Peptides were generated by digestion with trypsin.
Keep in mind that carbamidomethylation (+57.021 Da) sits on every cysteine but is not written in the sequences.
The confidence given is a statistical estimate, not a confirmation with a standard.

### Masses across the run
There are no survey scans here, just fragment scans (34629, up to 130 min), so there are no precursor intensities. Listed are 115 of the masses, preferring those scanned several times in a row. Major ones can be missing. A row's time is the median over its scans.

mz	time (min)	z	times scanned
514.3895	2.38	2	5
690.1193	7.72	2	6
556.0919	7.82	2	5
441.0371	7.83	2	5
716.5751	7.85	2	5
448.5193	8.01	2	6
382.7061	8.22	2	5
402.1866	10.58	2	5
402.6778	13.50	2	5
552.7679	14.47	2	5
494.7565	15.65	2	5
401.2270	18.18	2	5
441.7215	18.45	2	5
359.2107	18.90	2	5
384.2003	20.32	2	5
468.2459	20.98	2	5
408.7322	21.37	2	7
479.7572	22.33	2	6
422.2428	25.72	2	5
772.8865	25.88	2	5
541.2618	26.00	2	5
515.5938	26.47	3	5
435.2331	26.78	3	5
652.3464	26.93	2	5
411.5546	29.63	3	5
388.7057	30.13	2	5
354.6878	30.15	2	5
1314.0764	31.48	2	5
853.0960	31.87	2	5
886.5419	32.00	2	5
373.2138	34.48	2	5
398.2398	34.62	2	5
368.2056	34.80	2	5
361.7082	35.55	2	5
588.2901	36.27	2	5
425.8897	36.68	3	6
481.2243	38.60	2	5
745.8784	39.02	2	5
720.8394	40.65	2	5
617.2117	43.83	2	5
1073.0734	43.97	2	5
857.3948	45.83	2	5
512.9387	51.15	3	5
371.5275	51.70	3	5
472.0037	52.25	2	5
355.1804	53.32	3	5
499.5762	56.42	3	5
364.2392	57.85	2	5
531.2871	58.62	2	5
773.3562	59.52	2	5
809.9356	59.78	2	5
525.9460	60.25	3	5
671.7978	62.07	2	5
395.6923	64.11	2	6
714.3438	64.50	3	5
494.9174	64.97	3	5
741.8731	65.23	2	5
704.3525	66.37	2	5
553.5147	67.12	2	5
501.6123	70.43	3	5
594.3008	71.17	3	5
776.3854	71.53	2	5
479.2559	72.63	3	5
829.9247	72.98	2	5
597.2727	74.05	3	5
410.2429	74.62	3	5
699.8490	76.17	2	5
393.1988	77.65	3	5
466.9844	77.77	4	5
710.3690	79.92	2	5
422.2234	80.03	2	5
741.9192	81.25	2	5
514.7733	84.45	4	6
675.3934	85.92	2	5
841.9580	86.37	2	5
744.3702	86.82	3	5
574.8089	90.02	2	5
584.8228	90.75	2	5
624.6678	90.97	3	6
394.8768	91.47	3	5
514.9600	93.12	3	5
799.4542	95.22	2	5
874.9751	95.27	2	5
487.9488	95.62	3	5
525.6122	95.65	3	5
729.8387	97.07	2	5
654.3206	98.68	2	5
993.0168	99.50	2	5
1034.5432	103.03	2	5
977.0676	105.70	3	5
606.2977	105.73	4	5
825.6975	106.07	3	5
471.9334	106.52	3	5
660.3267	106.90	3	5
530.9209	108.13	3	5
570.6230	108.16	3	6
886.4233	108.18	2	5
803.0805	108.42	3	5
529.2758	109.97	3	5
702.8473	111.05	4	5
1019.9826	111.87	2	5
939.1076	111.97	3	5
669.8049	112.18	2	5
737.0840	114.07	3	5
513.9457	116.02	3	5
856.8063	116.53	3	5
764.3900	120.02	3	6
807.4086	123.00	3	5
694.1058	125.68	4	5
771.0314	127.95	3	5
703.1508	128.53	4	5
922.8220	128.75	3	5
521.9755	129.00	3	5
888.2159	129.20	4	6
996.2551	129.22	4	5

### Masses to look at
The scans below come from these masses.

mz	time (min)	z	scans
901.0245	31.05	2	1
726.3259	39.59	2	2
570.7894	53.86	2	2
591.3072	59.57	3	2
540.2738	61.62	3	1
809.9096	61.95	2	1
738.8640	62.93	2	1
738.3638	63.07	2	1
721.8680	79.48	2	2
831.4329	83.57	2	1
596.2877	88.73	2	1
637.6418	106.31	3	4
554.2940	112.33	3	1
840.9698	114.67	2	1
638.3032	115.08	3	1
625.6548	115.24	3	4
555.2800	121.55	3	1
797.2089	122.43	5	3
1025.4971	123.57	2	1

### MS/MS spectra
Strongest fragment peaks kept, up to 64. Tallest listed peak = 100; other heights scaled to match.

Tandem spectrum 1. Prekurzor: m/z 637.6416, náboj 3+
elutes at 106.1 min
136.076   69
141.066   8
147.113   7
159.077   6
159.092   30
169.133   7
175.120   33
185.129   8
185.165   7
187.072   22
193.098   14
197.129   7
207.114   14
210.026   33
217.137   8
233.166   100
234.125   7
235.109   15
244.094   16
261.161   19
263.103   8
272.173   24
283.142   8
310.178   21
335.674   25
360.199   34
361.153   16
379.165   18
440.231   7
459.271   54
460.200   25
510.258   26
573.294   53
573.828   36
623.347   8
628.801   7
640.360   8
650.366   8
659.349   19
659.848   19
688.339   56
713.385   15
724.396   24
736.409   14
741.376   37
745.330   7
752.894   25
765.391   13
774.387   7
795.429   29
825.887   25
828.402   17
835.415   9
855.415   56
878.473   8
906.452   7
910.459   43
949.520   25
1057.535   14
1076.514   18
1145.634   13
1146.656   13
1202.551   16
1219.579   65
Top hit: FLDGMKPTDAFNDVANR
Estimated confidence: 99%
Also possible: none close
Ion assignments: 233.166 a2, 1219.579 y11, 688.339 y6, 459.271 y4, 360.199 y3, 175.120 y1, 335.674 y6-18^2, 825.887 y15^2, 261.161 b2, 1076.514 b10, 1202.551 y11-17, 835.415 y7, 906.452 y8
Probable co-eluting peptide: MRGDLPANFDATIAEYK (3+, m/z 637.98): 147.113 y1, 310.178 y2, 460.200 b4, 510.258 y4, 623.347 y5, 724.396 y6, 741.376 b7, 795.429 y7, 855.415 b8, 910.459 y8

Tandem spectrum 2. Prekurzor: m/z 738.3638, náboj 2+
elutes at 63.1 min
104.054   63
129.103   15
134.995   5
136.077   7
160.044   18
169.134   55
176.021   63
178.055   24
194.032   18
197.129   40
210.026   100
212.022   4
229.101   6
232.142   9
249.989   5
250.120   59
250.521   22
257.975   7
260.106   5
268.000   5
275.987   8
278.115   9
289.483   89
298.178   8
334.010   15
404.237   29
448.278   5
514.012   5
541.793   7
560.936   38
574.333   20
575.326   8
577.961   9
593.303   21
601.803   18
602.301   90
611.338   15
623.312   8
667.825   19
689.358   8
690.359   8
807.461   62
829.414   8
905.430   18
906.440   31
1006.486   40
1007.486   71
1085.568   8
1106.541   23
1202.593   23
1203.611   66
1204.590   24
Top hit: AAMPVTSEDGTAIGR
Estimated confidence: 85%
Also possible: something unlisted (prob. 15%)
Ion assignments: 104.054 imm(M), 1006.486 y10, 1202.593 y12, 593.303 y12-17^2, 574.333 y6, 905.430 y9, 601.803 y12^2, 232.142 y2, 689.358 y7

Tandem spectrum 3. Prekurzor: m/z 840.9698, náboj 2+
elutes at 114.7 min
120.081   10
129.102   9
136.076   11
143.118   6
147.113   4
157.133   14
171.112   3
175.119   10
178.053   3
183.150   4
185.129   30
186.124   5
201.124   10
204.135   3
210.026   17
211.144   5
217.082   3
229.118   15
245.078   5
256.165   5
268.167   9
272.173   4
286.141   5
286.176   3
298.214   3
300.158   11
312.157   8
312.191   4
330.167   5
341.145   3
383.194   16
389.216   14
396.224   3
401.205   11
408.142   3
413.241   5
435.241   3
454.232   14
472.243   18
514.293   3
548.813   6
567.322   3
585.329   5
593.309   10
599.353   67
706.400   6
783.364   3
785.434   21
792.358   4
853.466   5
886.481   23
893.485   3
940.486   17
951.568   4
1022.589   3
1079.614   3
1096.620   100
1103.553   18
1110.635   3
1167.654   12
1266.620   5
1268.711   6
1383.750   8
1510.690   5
Top hit: LALDTAPITWPIGQGK
Estimated confidence: 99%
Also possible: none close
Ion assignments: 1096.620 y10, 599.353 y6, 185.129 b2, 886.481 y8, 785.434 y7, 229.118 internal LD, 157.133 a2, 389.216 y4, 1167.654 y11, 401.205 internal ALDT, 300.158 internal ALD, 201.124 internal LD-28, 129.102 y1-18, 268.167 internal PIG, 312.157 internal LDT-18, 548.813 y10^2, 1268.711 y12, 186.124 y2-18, 211.144 internal PI, 413.241 b4, 330.167 internal LDT, 585.329 b6, 312.191 internal PIT, 183.150 internal PI-28, 147.113 y1, 514.293 b5, 567.322 b6-18, 217.082 internal DT, 204.135 y2, 396.224 internal PIGQ, 298.214 b3
Probable co-eluting peptide: AVDEYYSFLSAYPR (2+, m/z 840.90): 171.112 b2, 175.119 y1, 272.173 y2, 286.141 b3, 593.309 y5, 853.466 y7, 940.486 y8, 1103.553 y9, 1266.620 y10, 1510.690 y12

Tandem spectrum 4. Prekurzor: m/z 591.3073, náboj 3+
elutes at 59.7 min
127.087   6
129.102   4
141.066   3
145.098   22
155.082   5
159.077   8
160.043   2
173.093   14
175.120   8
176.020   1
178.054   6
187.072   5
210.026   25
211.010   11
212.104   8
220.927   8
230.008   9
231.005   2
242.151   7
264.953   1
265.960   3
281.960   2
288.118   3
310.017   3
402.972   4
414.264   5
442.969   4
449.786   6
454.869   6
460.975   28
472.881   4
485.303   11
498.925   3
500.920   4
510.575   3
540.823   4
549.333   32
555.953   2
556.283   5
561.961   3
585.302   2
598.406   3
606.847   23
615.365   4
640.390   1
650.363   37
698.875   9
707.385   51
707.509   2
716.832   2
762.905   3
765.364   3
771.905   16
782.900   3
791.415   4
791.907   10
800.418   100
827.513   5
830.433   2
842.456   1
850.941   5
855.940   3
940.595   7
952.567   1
Top hit: ATGENSDQAAGINIVRR
Estimated confidence: 99%
Also possible: none close
Ion assignments: 800.418 y15^2, 707.385 y13^2, 650.363 y12^2, 549.333 y10^2, 606.847 y11^2, 145.098 a2, 771.905 y14^2, 173.093 b2, 485.303 y9^2, 791.907 y15-17^2, 698.875 y13-17^2, 175.120 y1, 159.077 internal TG, 212.104 b3-18, 242.151 internal AGI, 449.786 y8^2, 850.941 y16^2, 414.264 y7^2, 155.082 b2-18, 187.072 internal GE, 791.415 y15-18^2, 540.823 y10-17^2, 762.905 y14-18^2, 141.066 internal TG-18, 288.118 internal TGE, 585.302 prec-18^3, 640.390 y5-17, 952.567 y9-17

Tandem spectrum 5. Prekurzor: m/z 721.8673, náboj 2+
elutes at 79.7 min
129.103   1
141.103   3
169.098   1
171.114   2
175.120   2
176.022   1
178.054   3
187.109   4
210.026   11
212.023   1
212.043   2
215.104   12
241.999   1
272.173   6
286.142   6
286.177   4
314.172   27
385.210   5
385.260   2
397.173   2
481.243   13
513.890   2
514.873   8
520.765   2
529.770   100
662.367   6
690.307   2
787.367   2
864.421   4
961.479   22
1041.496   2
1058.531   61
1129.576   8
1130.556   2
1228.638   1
Top hit: VDVAPPSDNYIPR
Estimated confidence: 99%
Also possible: none close
Ion assignments: 529.770 y9^2, 1058.531 y9, 314.172 b3, 961.479 y8, 481.243 y8^2, 215.104 b2, 1129.576 y10, 286.142 internal DVA, 662.367 y5, 272.173 y2, 385.210 b4, 864.421 y7, 187.109 a2, 286.177 a3, 141.103 internal AP-28, 171.114 internal VA, 520.765 y9-18^2, 1041.496 y9-17, 175.120 y1, 397.173 internal PPSD, 385.260 y3, 1228.638 y11, 169.098 internal AP

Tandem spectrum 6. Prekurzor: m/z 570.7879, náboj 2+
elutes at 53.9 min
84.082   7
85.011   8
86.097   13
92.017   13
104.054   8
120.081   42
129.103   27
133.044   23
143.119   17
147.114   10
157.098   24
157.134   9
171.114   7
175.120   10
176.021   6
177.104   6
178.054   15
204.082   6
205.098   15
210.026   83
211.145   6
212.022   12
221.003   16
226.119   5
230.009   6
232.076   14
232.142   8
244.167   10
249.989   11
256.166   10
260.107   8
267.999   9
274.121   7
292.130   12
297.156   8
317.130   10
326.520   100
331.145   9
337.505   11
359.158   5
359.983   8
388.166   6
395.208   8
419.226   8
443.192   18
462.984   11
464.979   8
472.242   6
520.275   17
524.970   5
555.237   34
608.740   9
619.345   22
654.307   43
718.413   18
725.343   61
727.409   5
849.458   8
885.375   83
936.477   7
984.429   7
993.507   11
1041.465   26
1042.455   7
Top hit: FGSMVVTTGNK
Estimated confidence: 99%
Also possible: none close
Ion assignments: 120.081 imm(F), 129.103 y1-18, 619.345 y6, 718.413 y7, 520.275 y5, 205.098 b2, 292.130 b3, 993.507 y10, 147.114 y1, 419.226 y4, 849.458 y8, 104.054 imm(M), 84.082 imm(K-17), 274.121 b3-18, 936.477 y9, 177.104 a2
Probable co-eluting peptide: VGVCAVCYGR (2+, m/z 570.77): 157.098 b2, 175.120 y1, 232.142 y2, 256.166 b3, 395.208 y3, 555.237 y4, 654.307 y5, 725.343 y6, 885.375 y7, 1041.465 y9

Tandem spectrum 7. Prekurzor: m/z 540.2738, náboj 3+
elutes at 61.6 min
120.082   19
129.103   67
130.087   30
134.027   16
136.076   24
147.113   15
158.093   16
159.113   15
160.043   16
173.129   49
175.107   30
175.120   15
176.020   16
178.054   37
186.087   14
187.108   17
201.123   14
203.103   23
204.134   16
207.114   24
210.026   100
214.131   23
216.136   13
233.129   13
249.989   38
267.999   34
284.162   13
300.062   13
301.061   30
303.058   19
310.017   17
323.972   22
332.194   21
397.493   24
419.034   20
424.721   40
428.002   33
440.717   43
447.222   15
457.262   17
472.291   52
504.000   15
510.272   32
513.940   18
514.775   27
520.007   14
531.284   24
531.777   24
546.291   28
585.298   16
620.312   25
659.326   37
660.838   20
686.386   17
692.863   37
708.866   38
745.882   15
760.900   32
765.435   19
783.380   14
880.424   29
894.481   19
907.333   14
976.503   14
Top hit: TTVMQEDKDVPLSR
Estimated confidence: 90%
Also possible: none close
Ion assignments: 472.291 y4, 708.866 y12^2, 659.326 y11^2, 175.107 a2, 203.103 b2, 686.386 y6, 585.298 y10-17^2, 158.093 y1-17, 175.120 y1, 284.162 b3-18

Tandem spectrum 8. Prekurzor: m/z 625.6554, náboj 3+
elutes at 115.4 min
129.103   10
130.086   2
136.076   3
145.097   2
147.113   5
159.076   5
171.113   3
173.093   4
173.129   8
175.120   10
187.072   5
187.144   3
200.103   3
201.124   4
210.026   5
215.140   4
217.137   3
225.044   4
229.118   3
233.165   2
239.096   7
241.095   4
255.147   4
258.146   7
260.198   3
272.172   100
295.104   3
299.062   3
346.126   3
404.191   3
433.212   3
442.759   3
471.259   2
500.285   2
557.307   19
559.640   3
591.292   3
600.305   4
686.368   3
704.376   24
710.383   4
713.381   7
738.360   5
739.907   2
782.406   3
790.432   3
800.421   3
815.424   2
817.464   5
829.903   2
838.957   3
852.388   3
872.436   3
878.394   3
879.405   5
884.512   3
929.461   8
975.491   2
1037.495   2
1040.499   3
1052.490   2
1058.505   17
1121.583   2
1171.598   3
Top hit: DAGKVELSEEIFGLDPR
Estimated confidence: 99%
Also possible: none close
Ion assignments: 272.172 y2, 704.376 y6, 557.307 y5, 1058.505 b10, 175.120 y1, 929.461 b9, 173.129 internal LS-28, 713.381 b7, 159.076 a2, 817.464 y7, 187.072 b2, 201.124 internal LS, 600.305 b6, 255.147 y2-17, 1171.598 b11, 800.421 b8, 686.368 y6-18, 229.118 internal VE, 433.212 internal FGLD, 782.406 b8-18, 1040.499 b10-18, 346.126 internal SEE, 171.113 internal GL, 500.285 y4, 471.259 b5

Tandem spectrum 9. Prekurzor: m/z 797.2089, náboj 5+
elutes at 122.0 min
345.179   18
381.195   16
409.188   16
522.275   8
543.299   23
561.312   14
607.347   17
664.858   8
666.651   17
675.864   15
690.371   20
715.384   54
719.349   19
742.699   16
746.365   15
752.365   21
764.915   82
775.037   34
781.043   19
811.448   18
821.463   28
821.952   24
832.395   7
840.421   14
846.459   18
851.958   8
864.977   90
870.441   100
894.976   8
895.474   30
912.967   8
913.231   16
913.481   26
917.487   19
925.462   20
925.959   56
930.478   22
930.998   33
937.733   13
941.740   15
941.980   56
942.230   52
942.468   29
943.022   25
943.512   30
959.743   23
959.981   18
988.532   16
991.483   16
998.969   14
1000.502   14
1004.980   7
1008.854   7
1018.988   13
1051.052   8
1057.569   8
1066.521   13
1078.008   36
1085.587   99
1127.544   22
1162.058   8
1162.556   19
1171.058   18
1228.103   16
Top hit: not identified

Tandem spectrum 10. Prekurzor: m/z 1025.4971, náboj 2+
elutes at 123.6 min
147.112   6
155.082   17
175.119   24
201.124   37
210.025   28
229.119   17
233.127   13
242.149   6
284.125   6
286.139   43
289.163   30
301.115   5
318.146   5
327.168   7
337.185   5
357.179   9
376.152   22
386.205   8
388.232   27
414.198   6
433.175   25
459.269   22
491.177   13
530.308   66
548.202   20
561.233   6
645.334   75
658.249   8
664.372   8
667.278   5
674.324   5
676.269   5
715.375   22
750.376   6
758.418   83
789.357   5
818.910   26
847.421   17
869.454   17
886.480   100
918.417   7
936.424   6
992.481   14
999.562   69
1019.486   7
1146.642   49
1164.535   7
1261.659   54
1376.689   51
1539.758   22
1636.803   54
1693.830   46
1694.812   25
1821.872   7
Top hit: DIGAGPYDDFLQIDAAVNR
Estimated confidence: 99%
Also possible: none close
Ion assignments: 886.480 y8, 758.418 y7, 645.334 y6, 999.562 y9, 530.308 y5, 1261.659 y11, 1636.803 y14, 1376.689 y12, 1146.642 y10, 1693.830 y15, 286.139 b3, 201.124 a2, 289.163 y2, 388.232 y3, 818.910 y14^2, 433.175 internal GPYD, 175.119 y1, 376.152 internal PYD, 459.269 y4, 1539.758 y13, 869.454 y8-17, 229.119 b2, 155.082 internal GP, 847.421 y15^2, 491.177 internal PYDD, 357.179 b4, 386.205 a5, 1821.872 y17, 1164.535 b11, 242.149 internal LQ, 414.198 b5, 674.324 b7, 318.146 internal GPY

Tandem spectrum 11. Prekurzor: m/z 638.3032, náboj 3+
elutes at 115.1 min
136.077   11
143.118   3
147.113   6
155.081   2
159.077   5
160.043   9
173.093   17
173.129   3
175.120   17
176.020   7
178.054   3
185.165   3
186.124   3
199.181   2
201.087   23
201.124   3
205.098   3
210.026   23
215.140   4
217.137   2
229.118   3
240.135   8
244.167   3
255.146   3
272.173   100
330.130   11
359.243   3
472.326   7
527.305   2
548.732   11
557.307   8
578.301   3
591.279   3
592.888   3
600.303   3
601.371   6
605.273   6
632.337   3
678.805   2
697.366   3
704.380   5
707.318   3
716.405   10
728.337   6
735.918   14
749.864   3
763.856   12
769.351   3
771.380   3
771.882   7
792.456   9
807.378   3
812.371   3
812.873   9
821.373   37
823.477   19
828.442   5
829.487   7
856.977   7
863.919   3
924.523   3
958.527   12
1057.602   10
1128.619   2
Against scan 8, this peptide measures about 37.94 Da heavier. Shared peaks include scan 8's b6, y1, y2, y5 and y6.
Top hit: DAGKVELSEEIFGLDPR with a calcium ion in place of two protons (+37.947 Da); the site is not settled
Estimated confidence: 90%
Also possible: none close
Ion assignments: 272.173 y2, 821.373 b15^2, 175.120 y1, 763.856 b14^2, 548.732 b10^2, 557.307 y5, 605.273 b11^2, 159.077 a2, 704.380 y6, 812.371 b15-18^2, 863.919 y15^2, 600.303 b6, 201.124 internal LS, 205.098 internal FG, 229.118 internal VE, 173.129 internal LS-28, 707.318 b13^2, 186.124 internal GK, 255.146 y2-17, 678.805 b12^2

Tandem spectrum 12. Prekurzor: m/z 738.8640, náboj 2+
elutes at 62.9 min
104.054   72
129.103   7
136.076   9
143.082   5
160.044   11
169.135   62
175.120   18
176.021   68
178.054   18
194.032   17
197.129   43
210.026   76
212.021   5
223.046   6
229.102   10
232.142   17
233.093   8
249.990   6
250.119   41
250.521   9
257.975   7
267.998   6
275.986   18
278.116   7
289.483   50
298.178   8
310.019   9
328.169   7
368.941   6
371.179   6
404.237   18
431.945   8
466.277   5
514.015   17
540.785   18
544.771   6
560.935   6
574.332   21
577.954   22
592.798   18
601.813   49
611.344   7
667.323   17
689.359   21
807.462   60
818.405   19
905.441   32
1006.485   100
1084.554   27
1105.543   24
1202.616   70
Top hit: AAMPVTSEDGTAIGR selected as M+1
Estimated confidence: 99%
Also possible: none close
Ion assignments: 1006.485 y10, 104.054 imm(M), 1202.616 y12, 169.135 internal PV-28, 601.813 y12^2, 197.129 internal PV, 905.441 y9, 1105.543 y11, 689.359 y7, 574.332 y6, 818.405 y8, 175.120 y1, 592.798 y12-18^2, 232.142 y2, 667.323 y13^2, 229.102 internal MP, 298.178 internal PVT, 328.169 internal MPV, 371.179 b4, 544.771 y11-17^2, 143.082 b2

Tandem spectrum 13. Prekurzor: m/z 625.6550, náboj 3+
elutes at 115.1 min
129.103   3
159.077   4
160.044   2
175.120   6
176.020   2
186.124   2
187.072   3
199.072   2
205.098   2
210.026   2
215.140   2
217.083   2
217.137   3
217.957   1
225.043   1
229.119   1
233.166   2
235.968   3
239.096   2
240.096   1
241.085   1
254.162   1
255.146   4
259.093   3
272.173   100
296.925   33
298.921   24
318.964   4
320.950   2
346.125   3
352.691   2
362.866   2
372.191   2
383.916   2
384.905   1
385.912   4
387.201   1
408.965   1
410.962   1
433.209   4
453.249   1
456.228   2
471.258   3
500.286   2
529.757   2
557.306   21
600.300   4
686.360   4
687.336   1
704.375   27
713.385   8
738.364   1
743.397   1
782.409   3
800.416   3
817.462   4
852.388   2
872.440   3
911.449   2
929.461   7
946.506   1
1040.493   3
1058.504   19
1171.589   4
The same precursor as scan 8 and at about the same time. The peaks in common include scan 8's b10, b11, y1, y2, y4, y5, y6 and y7.
Top hit: DAGKVELSEEIFGLDPR
Estimated confidence: 99%
Also possible: none close
Ion assignments: 272.173 y2, 704.375 y6, 557.306 y5, 1058.504 b10, 713.385 b7, 929.461 b9, 175.120 y1, 817.462 y7, 159.077 a2, 600.300 b6, 686.360 y6-18, 433.209 internal FGLD, 1171.589 b11, 255.146 y2-17, 187.072 b2, 346.125 internal SEE, 1040.493 b10-18, 800.416 b8, 782.409 b8-18, 471.258 b5, 259.093 internal EE, 500.286 y4, 217.083 internal SE, 911.449 b9-18, 352.691 y6^2, 205.098 internal FG, 456.228 b9-18^2, 186.124 internal GK, 372.191 b4, 529.757 b10^2, 199.072 internal SE-18, 946.506 y8, 254.162 y2-18, 229.119 internal VE, 453.249 b5-18, 387.201 y3, 241.085 internal EE-18

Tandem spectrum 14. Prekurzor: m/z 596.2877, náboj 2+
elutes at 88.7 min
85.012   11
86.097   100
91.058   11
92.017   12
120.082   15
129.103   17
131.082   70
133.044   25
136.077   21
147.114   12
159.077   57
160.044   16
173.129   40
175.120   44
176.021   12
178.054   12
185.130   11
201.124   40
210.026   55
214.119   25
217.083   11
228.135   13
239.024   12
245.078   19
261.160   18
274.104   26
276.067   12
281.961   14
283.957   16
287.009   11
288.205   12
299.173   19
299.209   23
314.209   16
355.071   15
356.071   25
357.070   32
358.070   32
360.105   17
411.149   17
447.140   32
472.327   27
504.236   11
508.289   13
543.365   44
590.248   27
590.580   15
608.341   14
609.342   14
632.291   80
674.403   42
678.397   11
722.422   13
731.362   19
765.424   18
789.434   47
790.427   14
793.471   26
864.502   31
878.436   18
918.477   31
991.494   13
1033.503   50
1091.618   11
Top hit: SADEDMAAILR
Estimated confidence: 99%
Also possible: none close
Ion assignments: 86.097 imm(L/I), 131.082 a2, 159.077 b2, 1033.503 y9, 789.434 y7, 175.120 y1, 543.365 y5, 674.403 y6, 918.477 y8, 472.327 y4, 274.104 b3, 360.105 internal DED, 288.205 y2

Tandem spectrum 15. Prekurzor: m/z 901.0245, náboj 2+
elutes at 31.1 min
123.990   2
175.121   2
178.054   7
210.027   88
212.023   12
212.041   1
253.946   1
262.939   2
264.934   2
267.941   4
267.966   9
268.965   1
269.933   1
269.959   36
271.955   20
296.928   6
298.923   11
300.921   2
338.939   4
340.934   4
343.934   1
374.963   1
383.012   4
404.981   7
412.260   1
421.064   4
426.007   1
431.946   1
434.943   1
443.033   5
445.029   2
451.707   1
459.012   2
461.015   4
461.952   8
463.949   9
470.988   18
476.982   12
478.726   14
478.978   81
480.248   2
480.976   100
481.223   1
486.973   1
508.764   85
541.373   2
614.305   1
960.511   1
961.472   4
Top hit: unidentified

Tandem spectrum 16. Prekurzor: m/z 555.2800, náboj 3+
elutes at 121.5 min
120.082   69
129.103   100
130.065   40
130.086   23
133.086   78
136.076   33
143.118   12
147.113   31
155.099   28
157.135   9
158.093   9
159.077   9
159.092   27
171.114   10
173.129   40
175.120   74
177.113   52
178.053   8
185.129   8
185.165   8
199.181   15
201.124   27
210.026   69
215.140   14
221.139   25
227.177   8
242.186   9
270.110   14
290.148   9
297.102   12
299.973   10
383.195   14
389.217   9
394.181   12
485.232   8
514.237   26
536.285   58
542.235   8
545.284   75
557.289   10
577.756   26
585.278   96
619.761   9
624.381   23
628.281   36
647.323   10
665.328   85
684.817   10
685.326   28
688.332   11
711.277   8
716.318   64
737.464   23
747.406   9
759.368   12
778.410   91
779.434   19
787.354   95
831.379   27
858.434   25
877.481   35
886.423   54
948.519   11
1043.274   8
Top hit: RGDNAAMAVIEFVDR
Estimated confidence: 99%
Also possible: none close
Ion assignments: 585.278 b6, 787.354 b8, 778.410 y6, 665.328 y5, 175.120 y1, 120.082 imm(F), 716.318 b7, 536.285 y4, 886.423 b9, 877.481 y7, 514.237 b5, 858.434 a9, 143.118 internal AV-28, 394.181 b8^2, 948.519 y8, 647.323 y5-18, 171.114 internal AV, 290.148 y2, 158.093 y1-17, 389.217 y3

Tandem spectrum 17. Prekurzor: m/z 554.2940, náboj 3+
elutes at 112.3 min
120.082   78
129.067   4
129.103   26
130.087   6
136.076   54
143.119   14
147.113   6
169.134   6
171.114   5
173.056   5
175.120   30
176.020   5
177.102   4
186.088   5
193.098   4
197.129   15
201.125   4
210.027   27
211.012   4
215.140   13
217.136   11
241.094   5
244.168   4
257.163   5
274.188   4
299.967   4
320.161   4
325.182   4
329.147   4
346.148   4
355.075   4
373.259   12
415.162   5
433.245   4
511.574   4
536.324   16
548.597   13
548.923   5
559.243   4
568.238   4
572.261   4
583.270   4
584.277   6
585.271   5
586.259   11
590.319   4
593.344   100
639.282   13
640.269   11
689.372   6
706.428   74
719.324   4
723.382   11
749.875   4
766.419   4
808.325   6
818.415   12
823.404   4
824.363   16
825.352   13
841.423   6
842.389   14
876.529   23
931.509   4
Top hit: ELDNNAQGILGYVVR
Estimated confidence: 90%
Also possible: EIDNNAQGILGYVVR (prob. 10%)
Ion assignments, assuming the first: 593.344 y5, 706.428 y6, 136.076 imm(Y), 175.120 y1, 876.529 y8, 824.363 b8-18, 536.324 y4, 143.119 internal GI-28, 215.140 a2, 639.282 b6-18, 373.259 y3, 171.114 internal GI, 257.163 y2-17, 186.088 internal NA, 415.162 internal DNNA, 274.188 y2, 568.238 b5-18, 766.419 y14^2, 433.245 internal LGYV, 320.161 internal GYV

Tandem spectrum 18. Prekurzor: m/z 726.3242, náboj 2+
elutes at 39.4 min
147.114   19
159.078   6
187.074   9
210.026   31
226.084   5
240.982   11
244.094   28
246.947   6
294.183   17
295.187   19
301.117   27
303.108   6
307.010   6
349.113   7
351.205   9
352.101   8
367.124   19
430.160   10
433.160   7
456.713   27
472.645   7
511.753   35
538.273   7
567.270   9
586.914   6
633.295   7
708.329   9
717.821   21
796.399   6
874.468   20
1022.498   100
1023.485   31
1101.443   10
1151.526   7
Top hit: DANEPESSRDFGK
Estimated confidence: 99%
Also possible: none close
Ion assignments: 1022.498 y9, 511.753 y9^2, 244.094 internal NE, 301.117 b3, 717.821 prec-17^2, 147.114 y1, 430.160 b4, 1101.443 b10, 351.205 y3, 567.270 y10-18^2, 187.074 b2, 633.295 y11^2, 159.078 a2, 796.399 y7, 226.084 internal NE-18

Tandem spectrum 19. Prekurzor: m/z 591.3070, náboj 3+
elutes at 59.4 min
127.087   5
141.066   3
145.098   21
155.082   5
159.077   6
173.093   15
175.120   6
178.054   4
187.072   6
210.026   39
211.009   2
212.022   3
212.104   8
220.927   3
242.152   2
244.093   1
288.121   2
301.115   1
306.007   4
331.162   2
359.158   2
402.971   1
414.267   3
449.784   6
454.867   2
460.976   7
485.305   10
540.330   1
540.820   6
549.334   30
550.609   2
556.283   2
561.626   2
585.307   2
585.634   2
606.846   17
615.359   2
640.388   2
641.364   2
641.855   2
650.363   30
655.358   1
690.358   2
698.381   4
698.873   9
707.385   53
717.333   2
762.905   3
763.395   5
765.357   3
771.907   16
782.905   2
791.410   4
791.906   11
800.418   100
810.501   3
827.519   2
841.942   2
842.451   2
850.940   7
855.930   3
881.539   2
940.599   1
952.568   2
Same precursor as scan 4 and at about the same time. Recurring here: scan 4's y9^2, y10^2, y11^2, y12^2, y13^2, y14^2, y15^2 and y16^2.
Top hit: ATGENSDQAAGINIVRR
Estimated confidence: 99%
Also possible: none close
Ion assignments: 800.418 y15^2, 707.385 y13^2, 650.363 y12^2, 549.334 y10^2, 145.098 a2, 606.846 y11^2, 771.907 y14^2, 173.093 b2, 791.906 y15-17^2, 485.305 y9^2, 698.873 y13-17^2, 212.104 b3-18, 850.940 y16^2, 159.077 internal TG, 540.820 y10-17^2, 187.072 internal GE, 175.120 y1, 449.784 y8^2, 763.395 y14-17^2, 155.082 b2-18, 791.410 y15-18^2, 698.381 y13-18^2, 414.267 y7^2, 762.905 y14-18^2, 141.066 internal TG-18, 810.501 y7-17, 842.451 y16-18^2 M+1, 881.539 y8-17, 288.121 internal TGE, 585.307 prec-18^3, 827.519 y7, 242.152 internal AGI, 641.364 y12-18^2, 585.634 prec-17^3, 841.942 y16-18^2, 331.162 a4, 641.855 y12-17^2, 952.568 y9-17, 359.158 b4, 640.388 y5-17, 244.093 internal EN, 301.115 internal GEN

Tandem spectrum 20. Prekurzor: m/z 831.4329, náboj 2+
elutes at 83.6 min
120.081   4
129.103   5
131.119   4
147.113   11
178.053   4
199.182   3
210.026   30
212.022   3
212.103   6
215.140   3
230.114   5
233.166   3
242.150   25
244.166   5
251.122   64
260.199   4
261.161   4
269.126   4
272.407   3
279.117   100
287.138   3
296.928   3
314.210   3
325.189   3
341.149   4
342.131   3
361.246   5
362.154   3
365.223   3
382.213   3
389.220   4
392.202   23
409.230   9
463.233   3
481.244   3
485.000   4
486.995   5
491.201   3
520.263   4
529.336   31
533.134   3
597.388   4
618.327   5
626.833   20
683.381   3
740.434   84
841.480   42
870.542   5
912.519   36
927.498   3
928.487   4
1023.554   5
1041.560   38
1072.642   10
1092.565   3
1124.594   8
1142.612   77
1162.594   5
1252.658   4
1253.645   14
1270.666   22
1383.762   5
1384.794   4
Top hit: MFIQTEATPNPATLK
Estimated confidence: 99%
Also possible: none close
Ion assignments: 279.117 b2, 740.434 y7, 1142.612 y11, 251.122 a2, 841.480 y8, 1041.560 y10, 912.519 y9, 529.336 y5, 242.150 internal IQ, 392.202 b3, 1270.666 y12, 626.833 y12-18^2, 1253.645 y12-17, 147.113 y1, 1124.594 y11-18, 212.103 internal PN, 361.246 y3, 129.103 y1-18, 1383.762 y13, 230.114 internal QT, 1023.554 y10-18, 520.263 b4, 120.081 imm(F), 389.220 internal FIQ, 1252.658 y12-18, 260.199 y2, 261.161 internal FI, 481.244 internal PNPAT, 683.381 y13-18^2, 233.166 internal FI-28, 215.140 internal TL

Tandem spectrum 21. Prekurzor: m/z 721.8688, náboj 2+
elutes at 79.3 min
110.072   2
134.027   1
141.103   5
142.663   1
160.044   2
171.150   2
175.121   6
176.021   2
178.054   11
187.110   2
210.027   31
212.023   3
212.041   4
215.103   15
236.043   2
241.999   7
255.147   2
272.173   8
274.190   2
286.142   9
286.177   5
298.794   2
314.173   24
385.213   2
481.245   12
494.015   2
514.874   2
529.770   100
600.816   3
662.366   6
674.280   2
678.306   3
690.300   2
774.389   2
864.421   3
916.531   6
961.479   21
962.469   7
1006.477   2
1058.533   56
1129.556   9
The same precursor as scan 5 and at about the same time. Recurring here: scan 5's y2, y5, y7, y8, y8^2, y9, y9^2 and y10.
Top hit: VDVAPPSDNYIPR
Estimated confidence: 99%
Also possible: none close
Ion assignments: 529.770 y9^2, 1058.533 y9, 314.173 b3, 961.479 y8, 215.103 b2, 481.245 y8^2, 286.142 internal DVA, 1129.556 y10, 272.173 y2, 662.366 y5, 175.121 y1, 286.177 a3, 864.421 y7, 385.213 b4, 187.110 a2, 255.147 y2-17, 674.280 internal PPSDNY

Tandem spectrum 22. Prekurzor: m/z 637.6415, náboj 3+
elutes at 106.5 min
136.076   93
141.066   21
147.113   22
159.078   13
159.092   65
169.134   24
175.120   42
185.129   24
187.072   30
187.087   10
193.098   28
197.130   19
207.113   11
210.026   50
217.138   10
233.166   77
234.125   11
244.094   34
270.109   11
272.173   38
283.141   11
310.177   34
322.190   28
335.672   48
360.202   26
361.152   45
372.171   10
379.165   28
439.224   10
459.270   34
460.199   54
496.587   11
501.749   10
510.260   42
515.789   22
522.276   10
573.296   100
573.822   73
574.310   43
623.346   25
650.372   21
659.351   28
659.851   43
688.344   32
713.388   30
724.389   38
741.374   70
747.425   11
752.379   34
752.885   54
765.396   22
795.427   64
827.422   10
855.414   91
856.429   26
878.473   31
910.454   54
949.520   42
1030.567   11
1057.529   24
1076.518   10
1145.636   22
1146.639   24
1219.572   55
Top hit: ADGYWGDPVALDKAEFR selected as M+1
Estimated confidence: 90%
Also possible: none close
Ion assignments: 136.076 imm(Y), 159.092 imm(W), 752.885 y13^2 M+1, 659.851 y12^2 M+1, 175.120 y1, 949.520 y8, 244.094 b3, 752.379 y13^2, 878.473 y7, 187.072 b2, 659.351 y12^2, 322.190 y2, 1146.639 y10 M+1, 765.396 y6, 515.789 y9-18^2, 1145.636 y10, 650.372 y5, 159.078 a2, 270.109 internal GDP, 1030.567 y9-18, 522.276 y4

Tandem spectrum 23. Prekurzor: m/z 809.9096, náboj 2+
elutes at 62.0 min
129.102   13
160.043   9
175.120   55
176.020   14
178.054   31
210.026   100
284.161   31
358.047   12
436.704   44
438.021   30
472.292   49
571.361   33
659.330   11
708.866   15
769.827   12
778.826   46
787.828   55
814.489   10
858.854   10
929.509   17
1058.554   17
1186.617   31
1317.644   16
The same neutral mass as scan 7, in a different charge state and at about the same time. Shared peaks include that scan's y1, y4, y11^2 and y12^2.
Top hit: TTVMQEDKDVPLSR
Estimated confidence: 99%
Also possible: none close
Ion assignments: 175.120 y1, 472.292 y4, 571.361 y5, 284.161 b3-18, 1186.617 y10, 1058.554 y9, 929.509 y8, 1317.644 y11, 708.866 y12^2, 659.330 y11^2, 814.489 y7

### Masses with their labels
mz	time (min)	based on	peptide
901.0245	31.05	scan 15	not assigned
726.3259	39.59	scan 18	DANEPESSRDFGK
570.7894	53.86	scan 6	FGSMVVTTGNK
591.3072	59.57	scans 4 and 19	ATGENSDQAAGINIVRR
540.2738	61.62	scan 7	TTVMQEDKDVPLSR
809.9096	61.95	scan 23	TTVMQEDKDVPLSR
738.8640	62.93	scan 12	AAMPVTSEDGTAIGR selected as M+1
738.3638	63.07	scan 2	AAMPVTSEDGTAIGR
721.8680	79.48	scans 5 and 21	VDVAPPSDNYIPR
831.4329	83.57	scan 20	MFIQTEATPNPATLK
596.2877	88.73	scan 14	SADEDMAAILR
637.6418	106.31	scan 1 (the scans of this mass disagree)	FLDGMKPTDAFNDVANR
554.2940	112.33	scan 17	ELDNNAQGILGYVVR
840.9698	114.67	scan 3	LALDTAPITWPIGQGK
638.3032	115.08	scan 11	DAGKVELSEEIFGLDPR with a calcium ion in place of two protons (+37.947 Da); the site is not settled
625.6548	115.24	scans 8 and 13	DAGKVELSEEIFGLDPR
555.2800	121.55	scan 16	RGDNAAMAVIEFVDR
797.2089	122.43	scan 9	not assigned
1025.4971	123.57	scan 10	DIGAGPYDDFLQIDAAVNR